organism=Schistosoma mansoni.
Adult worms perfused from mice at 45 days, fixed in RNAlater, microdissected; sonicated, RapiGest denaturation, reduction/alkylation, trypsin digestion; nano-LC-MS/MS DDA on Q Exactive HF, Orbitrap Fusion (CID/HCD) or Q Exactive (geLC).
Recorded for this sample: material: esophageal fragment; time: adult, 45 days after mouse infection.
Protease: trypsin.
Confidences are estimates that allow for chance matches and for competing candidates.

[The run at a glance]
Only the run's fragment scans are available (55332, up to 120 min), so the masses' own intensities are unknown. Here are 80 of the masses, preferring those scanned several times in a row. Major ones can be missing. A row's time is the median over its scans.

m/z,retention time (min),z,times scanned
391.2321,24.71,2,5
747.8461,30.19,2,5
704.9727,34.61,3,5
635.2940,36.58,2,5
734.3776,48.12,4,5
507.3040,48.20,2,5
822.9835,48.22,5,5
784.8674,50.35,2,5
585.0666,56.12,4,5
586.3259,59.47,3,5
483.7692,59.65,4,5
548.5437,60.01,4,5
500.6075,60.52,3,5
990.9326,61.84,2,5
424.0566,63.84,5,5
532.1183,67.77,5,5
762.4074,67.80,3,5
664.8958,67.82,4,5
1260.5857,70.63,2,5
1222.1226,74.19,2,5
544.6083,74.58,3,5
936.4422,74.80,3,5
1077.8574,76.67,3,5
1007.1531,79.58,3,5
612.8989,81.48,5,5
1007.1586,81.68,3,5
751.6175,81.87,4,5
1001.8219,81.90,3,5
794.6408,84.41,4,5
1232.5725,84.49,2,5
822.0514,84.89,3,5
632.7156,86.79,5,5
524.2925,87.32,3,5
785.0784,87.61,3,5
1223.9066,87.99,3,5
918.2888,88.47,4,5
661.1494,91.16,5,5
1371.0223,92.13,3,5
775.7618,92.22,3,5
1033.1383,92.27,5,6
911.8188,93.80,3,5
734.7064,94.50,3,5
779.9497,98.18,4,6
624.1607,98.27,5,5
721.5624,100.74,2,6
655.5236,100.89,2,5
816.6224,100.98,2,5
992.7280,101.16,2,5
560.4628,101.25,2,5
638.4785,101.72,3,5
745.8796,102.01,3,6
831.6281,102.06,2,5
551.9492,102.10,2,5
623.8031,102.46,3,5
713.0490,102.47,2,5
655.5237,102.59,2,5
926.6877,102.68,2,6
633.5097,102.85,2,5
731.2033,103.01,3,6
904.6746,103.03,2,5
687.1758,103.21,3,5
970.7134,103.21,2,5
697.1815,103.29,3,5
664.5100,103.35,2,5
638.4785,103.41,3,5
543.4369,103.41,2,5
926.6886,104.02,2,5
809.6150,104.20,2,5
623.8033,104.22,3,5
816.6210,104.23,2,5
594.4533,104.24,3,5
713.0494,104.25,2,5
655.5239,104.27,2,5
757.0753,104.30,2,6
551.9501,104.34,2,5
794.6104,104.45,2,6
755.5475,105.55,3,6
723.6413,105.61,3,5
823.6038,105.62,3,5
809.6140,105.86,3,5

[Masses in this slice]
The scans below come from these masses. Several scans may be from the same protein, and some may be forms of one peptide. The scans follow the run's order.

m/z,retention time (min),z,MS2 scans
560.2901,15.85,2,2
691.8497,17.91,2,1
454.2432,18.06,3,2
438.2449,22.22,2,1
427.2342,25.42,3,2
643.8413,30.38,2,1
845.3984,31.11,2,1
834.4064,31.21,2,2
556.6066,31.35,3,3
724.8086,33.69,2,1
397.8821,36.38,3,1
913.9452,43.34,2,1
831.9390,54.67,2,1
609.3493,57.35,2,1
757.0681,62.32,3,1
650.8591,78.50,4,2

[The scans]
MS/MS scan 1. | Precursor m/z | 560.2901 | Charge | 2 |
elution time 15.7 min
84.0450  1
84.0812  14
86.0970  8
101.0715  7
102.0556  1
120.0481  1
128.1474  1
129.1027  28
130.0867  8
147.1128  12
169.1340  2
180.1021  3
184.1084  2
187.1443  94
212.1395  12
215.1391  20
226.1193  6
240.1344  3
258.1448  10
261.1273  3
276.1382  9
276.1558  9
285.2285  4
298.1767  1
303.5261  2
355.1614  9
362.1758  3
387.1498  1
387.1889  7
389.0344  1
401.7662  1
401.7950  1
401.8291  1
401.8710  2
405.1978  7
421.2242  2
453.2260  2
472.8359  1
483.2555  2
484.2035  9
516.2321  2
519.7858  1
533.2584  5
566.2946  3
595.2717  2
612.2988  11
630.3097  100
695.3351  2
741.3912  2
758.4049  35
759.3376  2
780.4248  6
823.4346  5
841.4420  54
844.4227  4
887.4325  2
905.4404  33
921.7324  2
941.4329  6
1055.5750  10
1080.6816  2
Proposed peptide: TLM(ox)KPQEEK, 0.99
Source protein: Glutathione S-transferase class-mu 28 kDa isozyme (GST28, P09792)
Fragment annotation: 84.0450 = imm E-H2O, 84.0812 = imm K-NH3, 86.0970 = imm L/I, 101.0715 = imm Q, 102.0556 = imm E, 129.1027 = y1-H2O, 130.0867 = y1-NH3, 147.1128 = y1, 187.1443 = a2, 215.1391 = b2, 226.1193 = PQ internal, 258.1448 = y2-H2O, 261.1273 = LM(ox) internal, 276.1382 = M(ox)K internal, 276.1558 = y2, 298.1767 = b3-CH4SO, 355.1614 = PQE internal, 362.1758 = b3, 387.1498 = QEE internal, 387.1889 = y3-H2O, 405.1978 = y3, 421.2242 = y7-CH4SO++, 453.2260 = y7++, 483.2555 = KPQE internal, 484.2035 = PQEE internal, 516.2321 = y4-NH3, 533.2584 = y4, 612.2988 = y5-H2O, 630.3097 = y5, 758.4049 = y6, 780.4248 = b7-CH4SO, 841.4420 = y7-CH4SO, 844.4227 = b7, 887.4325 = y7-H2O, 905.4404 = y7

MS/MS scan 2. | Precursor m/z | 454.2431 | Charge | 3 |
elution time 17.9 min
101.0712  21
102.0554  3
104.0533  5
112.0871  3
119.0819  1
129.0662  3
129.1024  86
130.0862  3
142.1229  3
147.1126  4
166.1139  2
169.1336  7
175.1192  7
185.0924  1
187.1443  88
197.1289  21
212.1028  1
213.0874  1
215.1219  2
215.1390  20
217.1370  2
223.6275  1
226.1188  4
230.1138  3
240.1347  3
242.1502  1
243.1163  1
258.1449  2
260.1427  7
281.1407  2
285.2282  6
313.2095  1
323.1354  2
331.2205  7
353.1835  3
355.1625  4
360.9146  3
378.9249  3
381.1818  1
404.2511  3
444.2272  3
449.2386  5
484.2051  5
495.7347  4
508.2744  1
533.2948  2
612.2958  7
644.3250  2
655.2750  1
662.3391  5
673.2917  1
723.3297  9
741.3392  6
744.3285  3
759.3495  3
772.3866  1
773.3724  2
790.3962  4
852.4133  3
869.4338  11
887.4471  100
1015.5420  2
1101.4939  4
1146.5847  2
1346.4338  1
Relative to scan 1, this peptide measures about 241.14 Da heavier. Shared peaks include scan 1's b2 and y1. Shifted by that mass: that scan's y7 to 1146.5847 (y9 here).
Proposed peptide: TLMKPQEEKEK, 0.99
Source protein: Glutathione S-transferase class-mu 28 kDa isozyme (GST28, P09792)
Fragment annotation: 101.0712 = imm Q, 102.0554 = imm E, 104.0533 = imm M, 129.1024 = y1-H2O, 130.0862 = y1-NH3, 147.1126 = y1, 187.1443 = a2, 197.1289 = b2-H2O, 215.1390 = b2, 226.1188 = PQ internal, 258.1449 = y2-H2O, 260.1427 = MK internal, 355.1625 = PQE internal, 404.2511 = y3, 444.2272 = y7++, 484.2051 = PQEE internal, 508.2744 = y8++, 533.2948 = y4, 612.2958 = PQEEK internal, 644.3250 = y5-H2O, 662.3391 = y5, 741.3392 = PQEEKE internal, 772.3866 = y6-H2O, 773.3724 = y6-NH3, 790.3962 = y6, 869.4338 = y7-H2O, 887.4471 = y7, 1015.5420 = y8, 1146.5847 = y9

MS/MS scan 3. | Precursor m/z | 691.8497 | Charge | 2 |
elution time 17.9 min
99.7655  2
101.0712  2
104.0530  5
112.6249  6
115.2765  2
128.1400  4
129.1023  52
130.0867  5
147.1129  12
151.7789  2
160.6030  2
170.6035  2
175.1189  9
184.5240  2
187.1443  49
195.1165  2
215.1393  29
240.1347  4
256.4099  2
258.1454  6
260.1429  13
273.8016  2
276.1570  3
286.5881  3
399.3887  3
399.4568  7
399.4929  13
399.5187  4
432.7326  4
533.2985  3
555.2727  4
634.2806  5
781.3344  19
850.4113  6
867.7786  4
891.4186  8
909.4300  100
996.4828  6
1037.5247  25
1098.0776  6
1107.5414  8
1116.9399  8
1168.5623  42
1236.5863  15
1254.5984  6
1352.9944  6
Against scan 2, the neutral mass is about 21.98 Da heavier. The peaks in common include that scan's b2, y1 and y4. Shifted by that mass: scan 2's y7 to 909.4300, y8 to 1037.5247, y9 to 1168.5623.
Proposed peptide: TLMKPQEEKEK + a sodium ion in place of a proton (+21.982 Da) (site open), 0.90
Source protein: Glutathione S-transferase class-mu 28 kDa isozyme (GST28, P09792)
Fragment annotation: 101.0712 = imm Q, 104.0530 = imm M, 129.1023 = y1-H2O, 130.0867 = y1-NH3, 147.1129 = y1, 187.1443 = a2, 215.1393 = b2, 258.1454 = y2-H2O, 260.1429 = MK internal, 276.1570 = y2, 533.2985 = y4, 634.2806 = PQE(na)EK internal, 850.4113 = b7, 891.4186 = y7-H2O, 909.4300 = y7, 1037.5247 = y8, 1107.5414 = b9, 1168.5623 = y9, 1236.5863 = b10

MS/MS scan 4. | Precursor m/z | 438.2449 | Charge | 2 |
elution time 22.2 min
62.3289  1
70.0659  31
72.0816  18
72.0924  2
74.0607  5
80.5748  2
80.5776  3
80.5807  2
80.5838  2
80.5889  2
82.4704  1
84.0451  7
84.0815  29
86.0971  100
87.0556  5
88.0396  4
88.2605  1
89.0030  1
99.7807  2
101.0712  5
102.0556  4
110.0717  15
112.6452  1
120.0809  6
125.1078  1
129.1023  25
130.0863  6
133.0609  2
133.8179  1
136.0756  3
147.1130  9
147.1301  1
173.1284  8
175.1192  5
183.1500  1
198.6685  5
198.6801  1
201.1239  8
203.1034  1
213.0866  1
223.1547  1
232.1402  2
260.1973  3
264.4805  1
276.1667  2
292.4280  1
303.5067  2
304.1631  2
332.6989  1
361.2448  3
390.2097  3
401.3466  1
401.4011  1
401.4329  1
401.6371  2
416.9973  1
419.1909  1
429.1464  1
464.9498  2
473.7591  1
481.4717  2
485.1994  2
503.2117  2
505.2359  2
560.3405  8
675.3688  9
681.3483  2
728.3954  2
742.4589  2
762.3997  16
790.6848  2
Proposed peptide: LSDAQTLK, 0.99
Source protein: Putative surface protein PspC (A0A5K4EF00)
Fragment annotation: 74.0607 = imm T, 84.0451 = imm Q-NH3, 84.0815 = imm K-NH3, 86.0971 = imm L/I, 88.0396 = imm D, 101.0712 = imm Q, 129.1023 = y1-H2O, 130.0863 = y1-NH3, 147.1130 = y1, 173.1284 = a2, 201.1239 = b2, 260.1973 = y2, 361.2448 = y3, 560.3405 = y5, 675.3688 = y6, 762.3997 = y7

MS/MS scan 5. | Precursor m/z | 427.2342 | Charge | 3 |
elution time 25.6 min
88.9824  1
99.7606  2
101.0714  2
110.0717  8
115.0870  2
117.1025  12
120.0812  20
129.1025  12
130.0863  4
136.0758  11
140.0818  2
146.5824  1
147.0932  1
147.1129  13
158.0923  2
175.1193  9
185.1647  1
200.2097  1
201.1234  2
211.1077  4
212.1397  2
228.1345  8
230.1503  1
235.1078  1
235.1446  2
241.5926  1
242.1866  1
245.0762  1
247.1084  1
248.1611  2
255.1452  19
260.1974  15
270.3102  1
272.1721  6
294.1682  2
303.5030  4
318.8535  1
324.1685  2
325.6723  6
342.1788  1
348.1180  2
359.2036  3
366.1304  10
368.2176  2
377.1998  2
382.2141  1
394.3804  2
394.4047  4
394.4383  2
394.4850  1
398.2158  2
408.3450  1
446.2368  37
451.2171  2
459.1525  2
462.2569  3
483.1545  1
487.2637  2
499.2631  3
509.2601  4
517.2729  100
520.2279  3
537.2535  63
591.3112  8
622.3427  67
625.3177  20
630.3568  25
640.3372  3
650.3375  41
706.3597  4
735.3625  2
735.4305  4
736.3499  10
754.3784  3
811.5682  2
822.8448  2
Proposed peptide: HRENLLASSPR, 0.99
Source protein: Glutathione S-transferase class-mu 28 kDa isozyme (GST28, P09792)
Fragment annotation: 110.0717 = imm H, 158.0923 = y1-NH3, 175.1193 = y1, 228.1345 = NL internal, 255.1452 = y2-NH3, 272.1721 = y2, 294.1682 = b2, 325.6723 = b5++, 342.1788 = y3-NH3, 359.2036 = y3, 382.2141 = b6++, 446.2368 = y4, 499.2631 = y5-H2O, 509.2601 = a4, 517.2729 = y5, 520.2279 = b4-NH3, 537.2535 = b4, 622.3427 = a5, 630.3568 = y6, 650.3375 = b5

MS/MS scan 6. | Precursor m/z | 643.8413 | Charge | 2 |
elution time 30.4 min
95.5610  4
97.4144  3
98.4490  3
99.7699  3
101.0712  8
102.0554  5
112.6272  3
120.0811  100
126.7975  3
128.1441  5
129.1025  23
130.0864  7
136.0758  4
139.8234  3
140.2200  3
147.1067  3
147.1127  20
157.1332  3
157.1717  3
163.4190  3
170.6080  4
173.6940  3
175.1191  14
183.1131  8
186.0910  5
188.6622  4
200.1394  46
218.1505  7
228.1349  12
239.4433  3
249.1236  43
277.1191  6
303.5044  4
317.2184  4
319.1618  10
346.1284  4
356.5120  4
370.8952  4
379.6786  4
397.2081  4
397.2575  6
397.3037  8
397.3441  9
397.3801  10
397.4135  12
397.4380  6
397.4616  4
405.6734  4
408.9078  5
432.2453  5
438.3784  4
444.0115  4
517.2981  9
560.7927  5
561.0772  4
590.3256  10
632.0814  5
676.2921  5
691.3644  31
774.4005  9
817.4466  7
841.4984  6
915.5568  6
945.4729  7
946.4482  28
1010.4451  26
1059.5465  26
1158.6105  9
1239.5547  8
Proposed peptide: NLGGQNSVAEVAK, 0.99
Source protein: FACT complex subunit SSRP1 (A0A3Q0KPJ4)
Fragment annotation: 101.0712 = imm Q, 102.0554 = imm E, 129.1025 = y1-H2O, 130.0864 = y1-NH3, 147.1127 = y1, 200.1394 = a2, 218.1505 = y2, 228.1349 = b2, 317.2184 = y3, 517.2981 = y5, 817.4466 = y8, 1059.5465 = y11

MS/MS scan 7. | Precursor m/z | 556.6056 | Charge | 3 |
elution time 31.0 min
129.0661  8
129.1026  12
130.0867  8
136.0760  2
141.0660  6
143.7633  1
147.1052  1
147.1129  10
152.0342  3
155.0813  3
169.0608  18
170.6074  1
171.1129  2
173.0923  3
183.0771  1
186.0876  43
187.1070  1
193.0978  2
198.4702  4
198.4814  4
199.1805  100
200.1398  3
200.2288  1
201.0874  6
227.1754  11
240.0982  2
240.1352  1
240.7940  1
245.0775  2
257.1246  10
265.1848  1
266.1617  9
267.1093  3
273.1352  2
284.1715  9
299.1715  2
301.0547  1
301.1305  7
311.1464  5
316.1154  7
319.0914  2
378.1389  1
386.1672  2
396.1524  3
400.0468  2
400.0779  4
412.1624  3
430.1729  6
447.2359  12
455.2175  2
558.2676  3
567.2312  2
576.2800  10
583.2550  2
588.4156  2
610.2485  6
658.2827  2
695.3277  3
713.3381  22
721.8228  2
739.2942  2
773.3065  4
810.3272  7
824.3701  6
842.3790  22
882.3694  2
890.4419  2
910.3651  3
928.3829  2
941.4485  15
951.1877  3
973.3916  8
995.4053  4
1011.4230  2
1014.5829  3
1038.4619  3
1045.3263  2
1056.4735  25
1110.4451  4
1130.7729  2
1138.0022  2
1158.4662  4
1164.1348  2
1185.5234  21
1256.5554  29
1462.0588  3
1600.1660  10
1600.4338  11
Proposed peptide: LIGQAEDVEHEYHK, 0.99
Source protein: Glutathione S-transferase class-mu 28 kDa isozyme (GST28, P09792)
Fragment annotation: 129.1026 = y1-H2O, 130.0867 = y1-NH3, 136.0760 = imm Y, 147.1129 = y1, 171.1129 = IG internal, 173.0923 = AE-CO internal, 183.0771 = AE-H2O internal, 186.0876 = GQ internal, 199.1805 = a2, 201.0874 = AE internal, 227.1754 = b2, 245.0775 = ED internal, 257.1246 = GQA internal, 266.1617 = y2-H2O, 267.1093 = EH internal, 273.1352 = YH-CO internal, 284.1715 = y2, 299.1715 = IGQ internal, 301.1305 = YH internal, 316.1154 = AED internal, 378.1389 = EHE-H2O internal, 386.1672 = GQAE internal, 396.1524 = EHE internal, 412.1624 = HEY-H2O internal, 430.1729 = HEY internal, 447.2359 = y3, 558.2676 = y4-H2O, 567.2312 = HEYH internal, 576.2800 = y4, 695.3277 = y5-H2O, 713.3381 = y5, 824.3701 = y6-H2O, 842.3790 = y6, 941.4485 = y7, 1038.4619 = y8-H2O, 1056.4735 = y8, 1185.5234 = y9, 1256.5554 = y10

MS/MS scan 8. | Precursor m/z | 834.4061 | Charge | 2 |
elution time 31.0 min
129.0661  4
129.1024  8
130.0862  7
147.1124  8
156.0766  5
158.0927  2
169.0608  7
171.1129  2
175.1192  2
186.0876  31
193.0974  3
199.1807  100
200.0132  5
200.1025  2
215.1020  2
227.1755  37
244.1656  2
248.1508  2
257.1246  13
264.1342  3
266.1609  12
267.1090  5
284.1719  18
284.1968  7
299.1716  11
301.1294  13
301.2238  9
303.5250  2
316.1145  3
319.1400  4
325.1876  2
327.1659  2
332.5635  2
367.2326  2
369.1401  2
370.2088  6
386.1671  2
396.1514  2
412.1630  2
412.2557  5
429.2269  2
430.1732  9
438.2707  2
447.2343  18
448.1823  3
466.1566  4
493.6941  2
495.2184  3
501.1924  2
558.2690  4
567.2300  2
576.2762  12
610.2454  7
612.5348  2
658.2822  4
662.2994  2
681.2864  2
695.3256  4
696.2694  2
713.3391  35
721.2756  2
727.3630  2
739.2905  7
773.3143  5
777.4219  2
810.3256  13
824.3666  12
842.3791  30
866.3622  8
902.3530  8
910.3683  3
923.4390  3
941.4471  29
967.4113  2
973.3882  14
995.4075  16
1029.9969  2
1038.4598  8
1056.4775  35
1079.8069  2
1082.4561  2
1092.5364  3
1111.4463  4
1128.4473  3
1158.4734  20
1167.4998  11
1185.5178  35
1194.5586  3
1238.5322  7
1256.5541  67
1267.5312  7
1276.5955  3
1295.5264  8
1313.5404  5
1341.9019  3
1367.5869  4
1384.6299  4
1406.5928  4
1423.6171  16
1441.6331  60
The same neutral mass as scan 7, at another charge and at about the same time. Recurring here: that scan's y3, y4, y5, y6, y7, y8, y9 and y10.
Proposed peptide: LIGQAEDVEHEYHK, 0.99
Source protein: Glutathione S-transferase class-mu 28 kDa isozyme (GST28, P09792)
Fragment annotation: 129.1024 = y1-H2O, 130.0862 = y1-NH3, 147.1124 = y1, 158.0927 = GQ-CO internal, 171.1129 = IG internal, 186.0876 = GQ internal, 199.1807 = a2, 200.1025 = QA internal, 215.1020 = DV internal, 227.1755 = b2, 257.1246 = GQA internal, 266.1609 = y2-H2O, 267.1090 = EH internal, 284.1719 = y2, 284.1968 = b3, 299.1716 = IGQ internal, 301.1294 = YH internal, 316.1145 = AED internal, 370.2088 = IGQA internal, 386.1671 = GQAE internal, 396.1514 = EHE internal, 412.1630 = HEY-H2O internal, 412.2557 = b4, 429.2269 = y3-H2O, 430.1732 = HEY internal, 447.2343 = y3, 495.2184 = VEHE internal, 558.2690 = y4-H2O, 567.2300 = HEYH internal, 576.2762 = y4, 695.3256 = y5-H2O, 713.3391 = y5, 727.3630 = b7, 824.3666 = y6-H2O, 842.3791 = y6, 923.4390 = y7-H2O, 941.4471 = y7, 1038.4598 = y8-H2O, 1056.4775 = y8, 1092.5364 = b10, 1167.4998 = y9-H2O, 1185.5178 = y9, 1238.5322 = y10-H2O, 1256.5541 = y10, 1384.6299 = b12, 1423.6171 = y12-H2O, 1441.6331 = y12

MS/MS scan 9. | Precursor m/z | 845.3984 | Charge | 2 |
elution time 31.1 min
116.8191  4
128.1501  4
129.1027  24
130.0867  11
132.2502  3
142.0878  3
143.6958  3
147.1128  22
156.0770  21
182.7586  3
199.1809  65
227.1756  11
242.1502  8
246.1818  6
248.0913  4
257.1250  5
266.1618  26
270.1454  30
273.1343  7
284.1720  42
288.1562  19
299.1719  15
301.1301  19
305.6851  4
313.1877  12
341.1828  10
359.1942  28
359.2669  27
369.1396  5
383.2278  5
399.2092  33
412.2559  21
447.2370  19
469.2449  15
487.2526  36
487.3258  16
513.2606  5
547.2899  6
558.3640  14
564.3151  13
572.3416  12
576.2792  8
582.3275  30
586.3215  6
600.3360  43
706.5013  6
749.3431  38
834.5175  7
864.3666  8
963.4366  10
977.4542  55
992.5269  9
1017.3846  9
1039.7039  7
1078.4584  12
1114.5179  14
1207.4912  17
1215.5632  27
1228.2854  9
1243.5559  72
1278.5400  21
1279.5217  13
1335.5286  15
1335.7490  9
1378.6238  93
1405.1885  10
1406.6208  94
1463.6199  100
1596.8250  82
Relative to scan 8, the neutral mass is about 21.98 Da heavier. The peaks in common include that scan's b2, b4, y1, y2, y3 and y4. Shifted by that mass: scan 8's b10 to 1114.5179, b12 to 1406.6208, y6 to 864.3666, y7 to 963.4366, y8 to 1078.4584.
Proposed peptide: LIGQAEDVEHEYHK + a sodium ion in place of a proton (+21.982 Da) (site open), 0.90
Source protein: Glutathione S-transferase class-mu 28 kDa isozyme (GST28, P09792)
Fragment annotation: 129.1027 = y1-H2O, 130.0867 = y1-NH3, 147.1128 = y1, 199.1809 = a2, 227.1756 = b2, 257.1250 = GQA internal, 266.1618 = y2-H2O, 273.1343 = YH-CO internal, 284.1720 = y2, 299.1719 = IGQ internal, 301.1301 = YH internal, 412.2559 = b4, 447.2370 = y3, 576.2792 = y4, 864.3666 = y6, 963.4366 = y7, 977.4542 = b9, 1078.4584 = y8, 1114.5179 = b10, 1207.4912 = y9, 1215.5632 = a11, 1243.5559 = b11, 1278.5400 = y10, 1378.6238 = a12, 1406.6208 = b12, 1463.6199 = y12

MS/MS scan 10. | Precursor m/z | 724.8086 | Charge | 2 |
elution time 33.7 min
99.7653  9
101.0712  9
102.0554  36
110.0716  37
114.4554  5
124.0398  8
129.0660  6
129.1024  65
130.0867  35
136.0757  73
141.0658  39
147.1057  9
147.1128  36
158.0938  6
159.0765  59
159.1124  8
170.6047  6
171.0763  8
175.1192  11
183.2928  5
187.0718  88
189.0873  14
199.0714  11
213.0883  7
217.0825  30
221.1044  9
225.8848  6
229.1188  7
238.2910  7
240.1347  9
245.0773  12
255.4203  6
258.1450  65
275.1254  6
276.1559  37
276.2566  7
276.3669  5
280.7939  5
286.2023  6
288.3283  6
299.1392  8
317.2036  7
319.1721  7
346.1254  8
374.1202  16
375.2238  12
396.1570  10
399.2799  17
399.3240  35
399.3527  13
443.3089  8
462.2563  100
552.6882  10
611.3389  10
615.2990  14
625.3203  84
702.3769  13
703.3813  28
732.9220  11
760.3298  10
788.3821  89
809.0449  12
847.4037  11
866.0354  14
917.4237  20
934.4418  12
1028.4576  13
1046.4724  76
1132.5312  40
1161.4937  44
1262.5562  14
Proposed peptide: GETDEEYYSVEK, 0.99
Source protein: Glutathione S-transferase class-mu 28 kDa isozyme (GST28, P09792)
Fragment annotation: 102.0554 = imm E, 129.1024 = y1-H2O, 130.0867 = y1-NH3, 136.0757 = imm Y, 147.1128 = y1, 159.0765 = a2, 187.0718 = b2, 189.0873 = TD-CO internal, 199.0714 = TD-H2O internal, 217.0825 = TD internal, 229.1188 = VE internal, 245.0773 = DE internal, 258.1450 = y2-H2O, 276.1559 = y2, 346.1254 = ETD internal, 374.1202 = DEE internal, 375.2238 = y3, 462.2563 = y4, 625.3203 = y5, 788.3821 = y6, 917.4237 = y7, 1028.4576 = y8-H2O, 1046.4724 = y8, 1161.4937 = y9

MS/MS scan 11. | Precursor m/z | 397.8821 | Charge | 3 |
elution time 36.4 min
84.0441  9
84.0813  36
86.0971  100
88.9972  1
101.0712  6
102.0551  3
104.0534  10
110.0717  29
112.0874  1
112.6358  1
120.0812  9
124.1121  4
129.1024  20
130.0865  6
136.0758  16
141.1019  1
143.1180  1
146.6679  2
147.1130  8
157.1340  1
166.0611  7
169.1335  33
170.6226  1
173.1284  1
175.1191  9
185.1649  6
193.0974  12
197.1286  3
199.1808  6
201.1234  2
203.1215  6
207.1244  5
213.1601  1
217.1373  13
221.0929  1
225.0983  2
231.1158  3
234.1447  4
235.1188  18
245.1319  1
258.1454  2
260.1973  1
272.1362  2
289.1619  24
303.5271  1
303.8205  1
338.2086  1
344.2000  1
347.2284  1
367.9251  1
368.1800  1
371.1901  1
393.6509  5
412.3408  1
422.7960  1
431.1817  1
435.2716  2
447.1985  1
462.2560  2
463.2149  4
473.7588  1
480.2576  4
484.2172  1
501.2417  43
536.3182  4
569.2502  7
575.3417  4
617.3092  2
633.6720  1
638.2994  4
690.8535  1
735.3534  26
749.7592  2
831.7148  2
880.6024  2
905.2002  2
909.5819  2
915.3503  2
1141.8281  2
Proposed peptide: LMVLPHPDNR, 0.99
Source protein: FACT complex subunit SSRP1 (A0A3Q0KPJ4)
Fragment annotation: 86.0971 = imm L/I, 104.0534 = imm M, 110.0717 = imm H, 112.0874 = imm R-NH3, 175.1191 = y1, 185.1649 = VL-CO internal, 203.1215 = MV-CO internal, 207.1244 = PH-CO internal, 213.1601 = VL internal, 217.1373 = a2, 231.1158 = MV internal, 235.1188 = PH internal, 245.1319 = b2, 272.1362 = y2-NH3, 289.1619 = y2, 344.2000 = b3, 368.1800 = y6++, 447.1985 = PHPD internal, 484.2172 = y4-NH3, 501.2417 = y4, 638.2994 = y5, 735.3534 = y6

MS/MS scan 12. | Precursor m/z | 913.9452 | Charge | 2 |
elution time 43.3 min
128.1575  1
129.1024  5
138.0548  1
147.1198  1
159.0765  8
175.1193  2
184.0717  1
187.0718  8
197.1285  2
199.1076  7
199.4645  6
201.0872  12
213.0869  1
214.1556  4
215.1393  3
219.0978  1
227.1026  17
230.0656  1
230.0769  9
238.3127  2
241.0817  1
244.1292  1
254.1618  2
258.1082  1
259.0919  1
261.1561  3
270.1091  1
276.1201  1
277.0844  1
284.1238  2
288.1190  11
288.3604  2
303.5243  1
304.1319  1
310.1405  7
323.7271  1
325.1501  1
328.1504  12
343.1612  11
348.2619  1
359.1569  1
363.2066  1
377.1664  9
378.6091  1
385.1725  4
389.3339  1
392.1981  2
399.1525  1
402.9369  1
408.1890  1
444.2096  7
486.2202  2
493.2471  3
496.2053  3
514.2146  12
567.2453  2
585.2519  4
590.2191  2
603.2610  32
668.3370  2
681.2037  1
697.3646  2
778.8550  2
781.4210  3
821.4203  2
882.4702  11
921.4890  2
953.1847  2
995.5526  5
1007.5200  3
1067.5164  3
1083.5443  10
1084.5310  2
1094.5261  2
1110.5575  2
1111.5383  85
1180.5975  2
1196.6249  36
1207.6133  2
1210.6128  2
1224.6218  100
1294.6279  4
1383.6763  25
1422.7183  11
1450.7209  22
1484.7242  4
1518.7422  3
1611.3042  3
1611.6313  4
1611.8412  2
Proposed peptide: NDLTPRPSTELPETGEA, 0.99
Source protein: Putative surface protein PspC (A0A5K4EF00)
Fragment annotation: 159.0765 = TG internal, 187.0718 = GE internal, 197.1285 = LT-H2O internal, 199.1076 = TP internal, 201.0872 = y2-H2O, 215.1393 = LT internal, 219.0978 = y2, 227.1026 = PE internal, 230.0769 = b2, 254.1618 = PR internal, 258.1082 = y3-H2O, 270.1091 = ETG-H2O internal, 276.1201 = y3, 288.1190 = ETG internal, 310.1405 = PET-H2O internal, 325.1501 = b3-H2O, 328.1504 = PET internal, 343.1612 = b3, 359.1569 = y4-H2O, 377.1664 = y4, 385.1725 = PETG internal, 444.2096 = b4, 514.2146 = PETGE internal, 585.2519 = y6-H2O, 603.2610 = y6, 668.3370 = PRPSTE internal, 697.3646 = b6, 1083.5443 = a10, 1111.5383 = b10, 1196.6249 = a11, 1224.6218 = b11, 1383.6763 = y13, 1422.7183 = a13, 1450.7209 = b13, 1484.7242 = y14

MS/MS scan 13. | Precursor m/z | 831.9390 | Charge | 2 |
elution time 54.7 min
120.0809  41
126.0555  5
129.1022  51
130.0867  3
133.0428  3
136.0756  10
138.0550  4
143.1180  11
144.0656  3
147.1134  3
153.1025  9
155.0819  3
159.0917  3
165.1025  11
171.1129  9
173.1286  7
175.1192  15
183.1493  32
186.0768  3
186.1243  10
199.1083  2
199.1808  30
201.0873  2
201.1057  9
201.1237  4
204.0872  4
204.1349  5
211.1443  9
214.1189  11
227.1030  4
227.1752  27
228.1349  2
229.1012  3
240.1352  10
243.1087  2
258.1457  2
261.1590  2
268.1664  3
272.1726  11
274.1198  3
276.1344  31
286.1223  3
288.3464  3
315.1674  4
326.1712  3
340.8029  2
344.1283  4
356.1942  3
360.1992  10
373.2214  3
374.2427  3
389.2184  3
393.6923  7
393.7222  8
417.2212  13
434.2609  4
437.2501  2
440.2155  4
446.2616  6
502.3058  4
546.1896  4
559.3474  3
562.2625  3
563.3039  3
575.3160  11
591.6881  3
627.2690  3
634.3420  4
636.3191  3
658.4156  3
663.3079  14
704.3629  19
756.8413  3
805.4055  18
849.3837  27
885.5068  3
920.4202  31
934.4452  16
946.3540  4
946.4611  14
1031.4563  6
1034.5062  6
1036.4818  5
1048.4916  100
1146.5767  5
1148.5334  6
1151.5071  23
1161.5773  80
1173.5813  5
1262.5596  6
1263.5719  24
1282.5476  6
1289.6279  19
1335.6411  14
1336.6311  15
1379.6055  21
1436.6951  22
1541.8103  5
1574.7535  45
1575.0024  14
Proposed peptide: LLFQINETETTTPR, 0.99
Source protein: DUF4042 domain-containing protein (A0A5K4F280)
Fragment annotation: 120.0809 = imm F, 175.1192 = y1, 199.1808 = a2, 227.1752 = b2, 272.1726 = y2, 356.1942 = y3-NH3, 373.2214 = y3, 374.2427 = b3, 389.2184 = LFQ internal, 502.3058 = b4, 575.3160 = y5, 636.3191 = y11-H2O++, 704.3629 = y6, 805.4055 = y7, 934.4452 = y8, 1031.4563 = y9-NH3, 1048.4916 = y9, 1161.5773 = y10, 1289.6279 = y11, 1436.6951 = y12
Apparently also in the isolation window: GILPMDSDEAAESLSK (2+), giving 147.1134 = y1, 171.1129 = b2, 434.2609 = y4, 563.3039 = y5, 634.3420 = y6, 1036.4818 = y10, 1151.5071 = y11, 1282.5476 = y12, 1379.6055 = y13

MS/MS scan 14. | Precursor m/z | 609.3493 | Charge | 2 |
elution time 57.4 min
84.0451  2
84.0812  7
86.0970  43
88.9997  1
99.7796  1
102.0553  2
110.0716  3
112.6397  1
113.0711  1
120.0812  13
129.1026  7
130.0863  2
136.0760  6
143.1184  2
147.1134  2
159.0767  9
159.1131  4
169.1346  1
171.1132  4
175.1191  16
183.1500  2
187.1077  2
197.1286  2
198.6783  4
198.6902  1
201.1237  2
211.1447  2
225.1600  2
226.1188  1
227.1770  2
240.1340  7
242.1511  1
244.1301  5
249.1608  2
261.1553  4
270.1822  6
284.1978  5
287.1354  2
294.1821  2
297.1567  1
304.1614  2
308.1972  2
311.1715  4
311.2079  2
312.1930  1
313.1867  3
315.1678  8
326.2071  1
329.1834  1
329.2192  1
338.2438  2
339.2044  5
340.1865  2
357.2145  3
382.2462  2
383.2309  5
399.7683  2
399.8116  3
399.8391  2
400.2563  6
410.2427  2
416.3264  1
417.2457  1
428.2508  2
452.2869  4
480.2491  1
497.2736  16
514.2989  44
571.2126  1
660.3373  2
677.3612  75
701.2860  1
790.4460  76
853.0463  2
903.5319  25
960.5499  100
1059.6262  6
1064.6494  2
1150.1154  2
Proposed peptide: ASVGLLYPLER, 0.99
Source protein: FACT complex subunit SSRP1 (A0A3Q0KPJ4)
Fragment annotation: 84.0451 = imm E-H2O, 86.0970 = imm L/I, 102.0553 = imm E, 136.0760 = imm Y, 143.1184 = GL-CO internal, 159.0767 = b2, 159.1131 = SV-CO internal, 171.1132 = GL internal, 175.1191 = y1, 183.1500 = PL-CO internal, 187.1077 = SV internal, 211.1447 = PL internal, 226.1188 = SVG-H2O internal, 227.1770 = LL internal, 240.1340 = b3-H2O, 244.1301 = SVG internal, 270.1822 = VGL internal, 284.1978 = GLL internal, 287.1354 = y2-NH3, 297.1567 = b4-H2O, 304.1614 = y2, 315.1678 = b4, 340.1865 = PLE internal, 357.2145 = SVGL internal, 400.2563 = a5, 410.2427 = b5-H2O, 417.2457 = y3, 428.2508 = b5, 497.2736 = y4-NH3, 514.2989 = y4, 660.3373 = y5-NH3, 677.3612 = y5, 790.4460 = y6, 903.5319 = y7, 960.5499 = y8, 1059.6262 = y9

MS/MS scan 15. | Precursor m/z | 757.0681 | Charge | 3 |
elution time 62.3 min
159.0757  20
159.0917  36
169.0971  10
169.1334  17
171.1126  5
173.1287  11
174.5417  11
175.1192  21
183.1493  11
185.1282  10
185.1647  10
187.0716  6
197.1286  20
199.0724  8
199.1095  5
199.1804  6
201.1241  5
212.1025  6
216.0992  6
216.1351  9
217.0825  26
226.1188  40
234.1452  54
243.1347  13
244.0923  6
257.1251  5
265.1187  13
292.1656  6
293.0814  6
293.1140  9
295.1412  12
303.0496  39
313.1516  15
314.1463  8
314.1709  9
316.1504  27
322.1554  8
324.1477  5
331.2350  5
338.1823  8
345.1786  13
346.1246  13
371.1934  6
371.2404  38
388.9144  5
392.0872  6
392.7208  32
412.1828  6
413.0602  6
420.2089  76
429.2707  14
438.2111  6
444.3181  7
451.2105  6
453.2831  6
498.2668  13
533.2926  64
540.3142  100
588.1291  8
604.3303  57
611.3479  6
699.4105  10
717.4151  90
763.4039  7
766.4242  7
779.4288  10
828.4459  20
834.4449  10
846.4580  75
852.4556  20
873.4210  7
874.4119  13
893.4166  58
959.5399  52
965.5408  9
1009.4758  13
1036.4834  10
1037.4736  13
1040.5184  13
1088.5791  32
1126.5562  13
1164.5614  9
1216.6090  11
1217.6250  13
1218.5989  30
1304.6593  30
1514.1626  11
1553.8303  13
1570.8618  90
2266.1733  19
Proposed peptide: SAGKPVPQSLSEELELAIGESK, 0.99
Source protein: Putative surface protein PspC (A0A5K4EF00)
Fragment annotation: 159.0757 = b2, 169.1334 = PV-CO internal, 171.1126 = IG internal, 173.1287 = SL-CO internal, 185.1282 = LA internal, 187.0716 = GE internal, 197.1286 = PV internal, 199.0724 = SE-H2O internal, 201.1241 = SL internal, 216.0992 = b3, 216.1351 = y2-H2O, 217.0825 = SE internal, 226.1188 = PQ internal, 234.1452 = y2, 243.1347 = EL internal, 295.1412 = PQS-H2O internal, 313.1516 = PQS internal, 314.1709 = ELA internal, 345.1786 = y3-H2O, 346.1246 = SEE internal, 371.1934 = AIGE internal, 420.2089 = y4, 533.2926 = y5, 540.3142 = b6, 604.3303 = y6, 699.4105 = y7-H2O, 717.4151 = y7, 828.4459 = y8-H2O, 834.4449 = b9-H2O, 846.4580 = y8, 852.4556 = b9, 959.5399 = y9, 965.5408 = b10, 1088.5791 = y10, 1217.6250 = y11, 1304.6593 = y12

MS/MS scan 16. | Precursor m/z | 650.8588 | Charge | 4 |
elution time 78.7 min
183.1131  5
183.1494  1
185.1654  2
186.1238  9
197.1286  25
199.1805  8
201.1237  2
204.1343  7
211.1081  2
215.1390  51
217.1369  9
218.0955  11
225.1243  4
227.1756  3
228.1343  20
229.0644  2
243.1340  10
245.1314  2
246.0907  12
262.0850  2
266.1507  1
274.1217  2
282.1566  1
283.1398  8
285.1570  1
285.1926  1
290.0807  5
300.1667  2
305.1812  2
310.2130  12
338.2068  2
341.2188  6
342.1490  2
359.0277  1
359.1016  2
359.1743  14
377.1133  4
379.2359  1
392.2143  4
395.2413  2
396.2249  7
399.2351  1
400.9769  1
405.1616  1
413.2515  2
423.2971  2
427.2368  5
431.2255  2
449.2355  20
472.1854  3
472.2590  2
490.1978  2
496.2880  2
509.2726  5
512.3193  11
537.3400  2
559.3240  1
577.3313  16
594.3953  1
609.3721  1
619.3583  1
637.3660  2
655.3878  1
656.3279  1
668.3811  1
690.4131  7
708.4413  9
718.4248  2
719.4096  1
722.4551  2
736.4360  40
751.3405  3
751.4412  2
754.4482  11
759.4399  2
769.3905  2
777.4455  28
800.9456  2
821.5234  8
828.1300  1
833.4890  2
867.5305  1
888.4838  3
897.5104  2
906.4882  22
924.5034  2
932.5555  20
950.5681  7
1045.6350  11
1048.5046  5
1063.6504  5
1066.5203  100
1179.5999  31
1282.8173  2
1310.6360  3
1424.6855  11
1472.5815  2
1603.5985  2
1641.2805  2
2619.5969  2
Proposed peptide: EILNGKVPVLLNMIC(cam)ESLKGSTGK, 0.99
Source protein: Glutathione S-transferase class-mu 28 kDa isozyme (GST28, P09792)
Fragment annotation: 183.1131 = SL-H2O internal, 186.1238 = y2-H2O, 197.1286 = VP internal, 199.1805 = IL-CO internal, 201.1237 = SL internal, 204.1343 = y2, 215.1390 = a2, 217.1369 = MI-CO internal, 218.0955 = NM-CO internal, 225.1243 = y5++, 227.1756 = IL internal, 228.1343 = LN internal, 243.1340 = b2, 245.1314 = MI internal, 246.0907 = NM internal, 262.0850 = C(cam)E-CO internal, 274.1217 = IC(cam) internal, 285.1570 = LNG internal, 285.1926 = GKV internal, 290.0807 = C(cam)E internal, 300.1667 = NGK internal, 305.1812 = y3, 310.2130 = PVL internal, 338.2068 = b3-H2O, 341.2188 = ILN internal, 359.1016 = C(cam)ES-H2O internal, 359.1743 = LNM internal, 377.1133 = C(cam)ES internal, 392.2143 = y4, 399.2351 = NGKV internal, 405.1616 = MIC(cam) internal, 413.2515 = LNGK internal, 423.2971 = PVLL internal, 431.2255 = y5-H2O, 449.2355 = y5, 472.2590 = LLNM internal, 490.1978 = IC(cam)ES internal, 509.2726 = b5-H2O, 537.3400 = PVLLN internal, 559.3240 = y6-H2O, 577.3313 = y6, 637.3660 = b6-H2O, 668.3811 = PVLLNM internal, 690.4131 = y7, 736.4360 = b7-H2O, 754.4482 = b7, 759.4399 = y8-H2O, 769.3905 = y14++, 777.4455 = y8, 833.4890 = b8-H2O, 888.4838 = y9-H2O, 906.4882 = y9, 932.5555 = b9-H2O, 950.5681 = b9, 1045.6350 = b10-H2O, 1048.5046 = y10-H2O, 1063.6504 = b10, 1066.5203 = y10, 1179.5999 = y11, 1310.6360 = y12, 1424.6855 = y13

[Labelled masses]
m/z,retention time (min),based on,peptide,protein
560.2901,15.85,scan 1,TLM(ox)KPQEEK,GST28
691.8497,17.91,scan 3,"TLMKPQEEKEK and a sodium ion in place of a proton (+21.982 Da), position not fixed by the fragments",GST28
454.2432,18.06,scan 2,TLMKPQEEKEK,GST28
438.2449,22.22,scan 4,LSDAQTLK,Putative surface protein PspC (A0A5K4EF00)
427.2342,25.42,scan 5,HRENLLASSPR,GST28
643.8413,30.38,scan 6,NLGGQNSVAEVAK,FACT complex subunit SSRP1 (A0A3Q0KPJ4)
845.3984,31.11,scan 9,LIGQAEDVEHEYHK + a sodium ion in place of a proton (+21.982 Da) (site open),GST28
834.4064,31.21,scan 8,LIGQAEDVEHEYHK,GST28
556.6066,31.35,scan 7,LIGQAEDVEHEYHK,GST28
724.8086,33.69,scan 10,GETDEEYYSVEK,GST28
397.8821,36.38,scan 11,LMVLPHPDNR,FACT complex subunit SSRP1 (A0A3Q0KPJ4)
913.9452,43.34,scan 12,NDLTPRPSTELPETGEA,Putative surface protein PspC (A0A5K4EF00)
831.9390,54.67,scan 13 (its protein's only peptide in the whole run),LLFQINETETTTPR,DUF4042 domain-containing protein (A0A5K4F280) (rests on one peptide)
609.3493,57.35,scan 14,ASVGLLYPLER,FACT complex subunit SSRP1 (A0A3Q0KPJ4)
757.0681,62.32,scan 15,SAGKPVPQSLSEELELAIGESK,Putative surface protein PspC (A0A5K4EF00)
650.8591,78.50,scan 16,EILNGKVPVLLNMIC(cam)ESLKGSTGK,GST28

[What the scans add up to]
- Scans 1, 2, 3, 5, 7, 8, 9, 10 and 16: 6 peptides of Glutathione S-transferase class-mu 28 kDa isozyme (GST28, P09792). These scans cover residues 86-122, 126-149 and 188-198 of its 211 residues.
- Scans 4, 12 and 15: 3 peptides of Putative surface protein PspC (A0A5K4EF00). These scans cover residues 661-682 and 727-751 of its 751 residues.
- Scans 6, 11 and 14: 3 peptides of FACT complex subunit SSRP1 (A0A3Q0KPJ4). These scans cover residues 241-250, 346-356 and 620-632 of its 685 residues.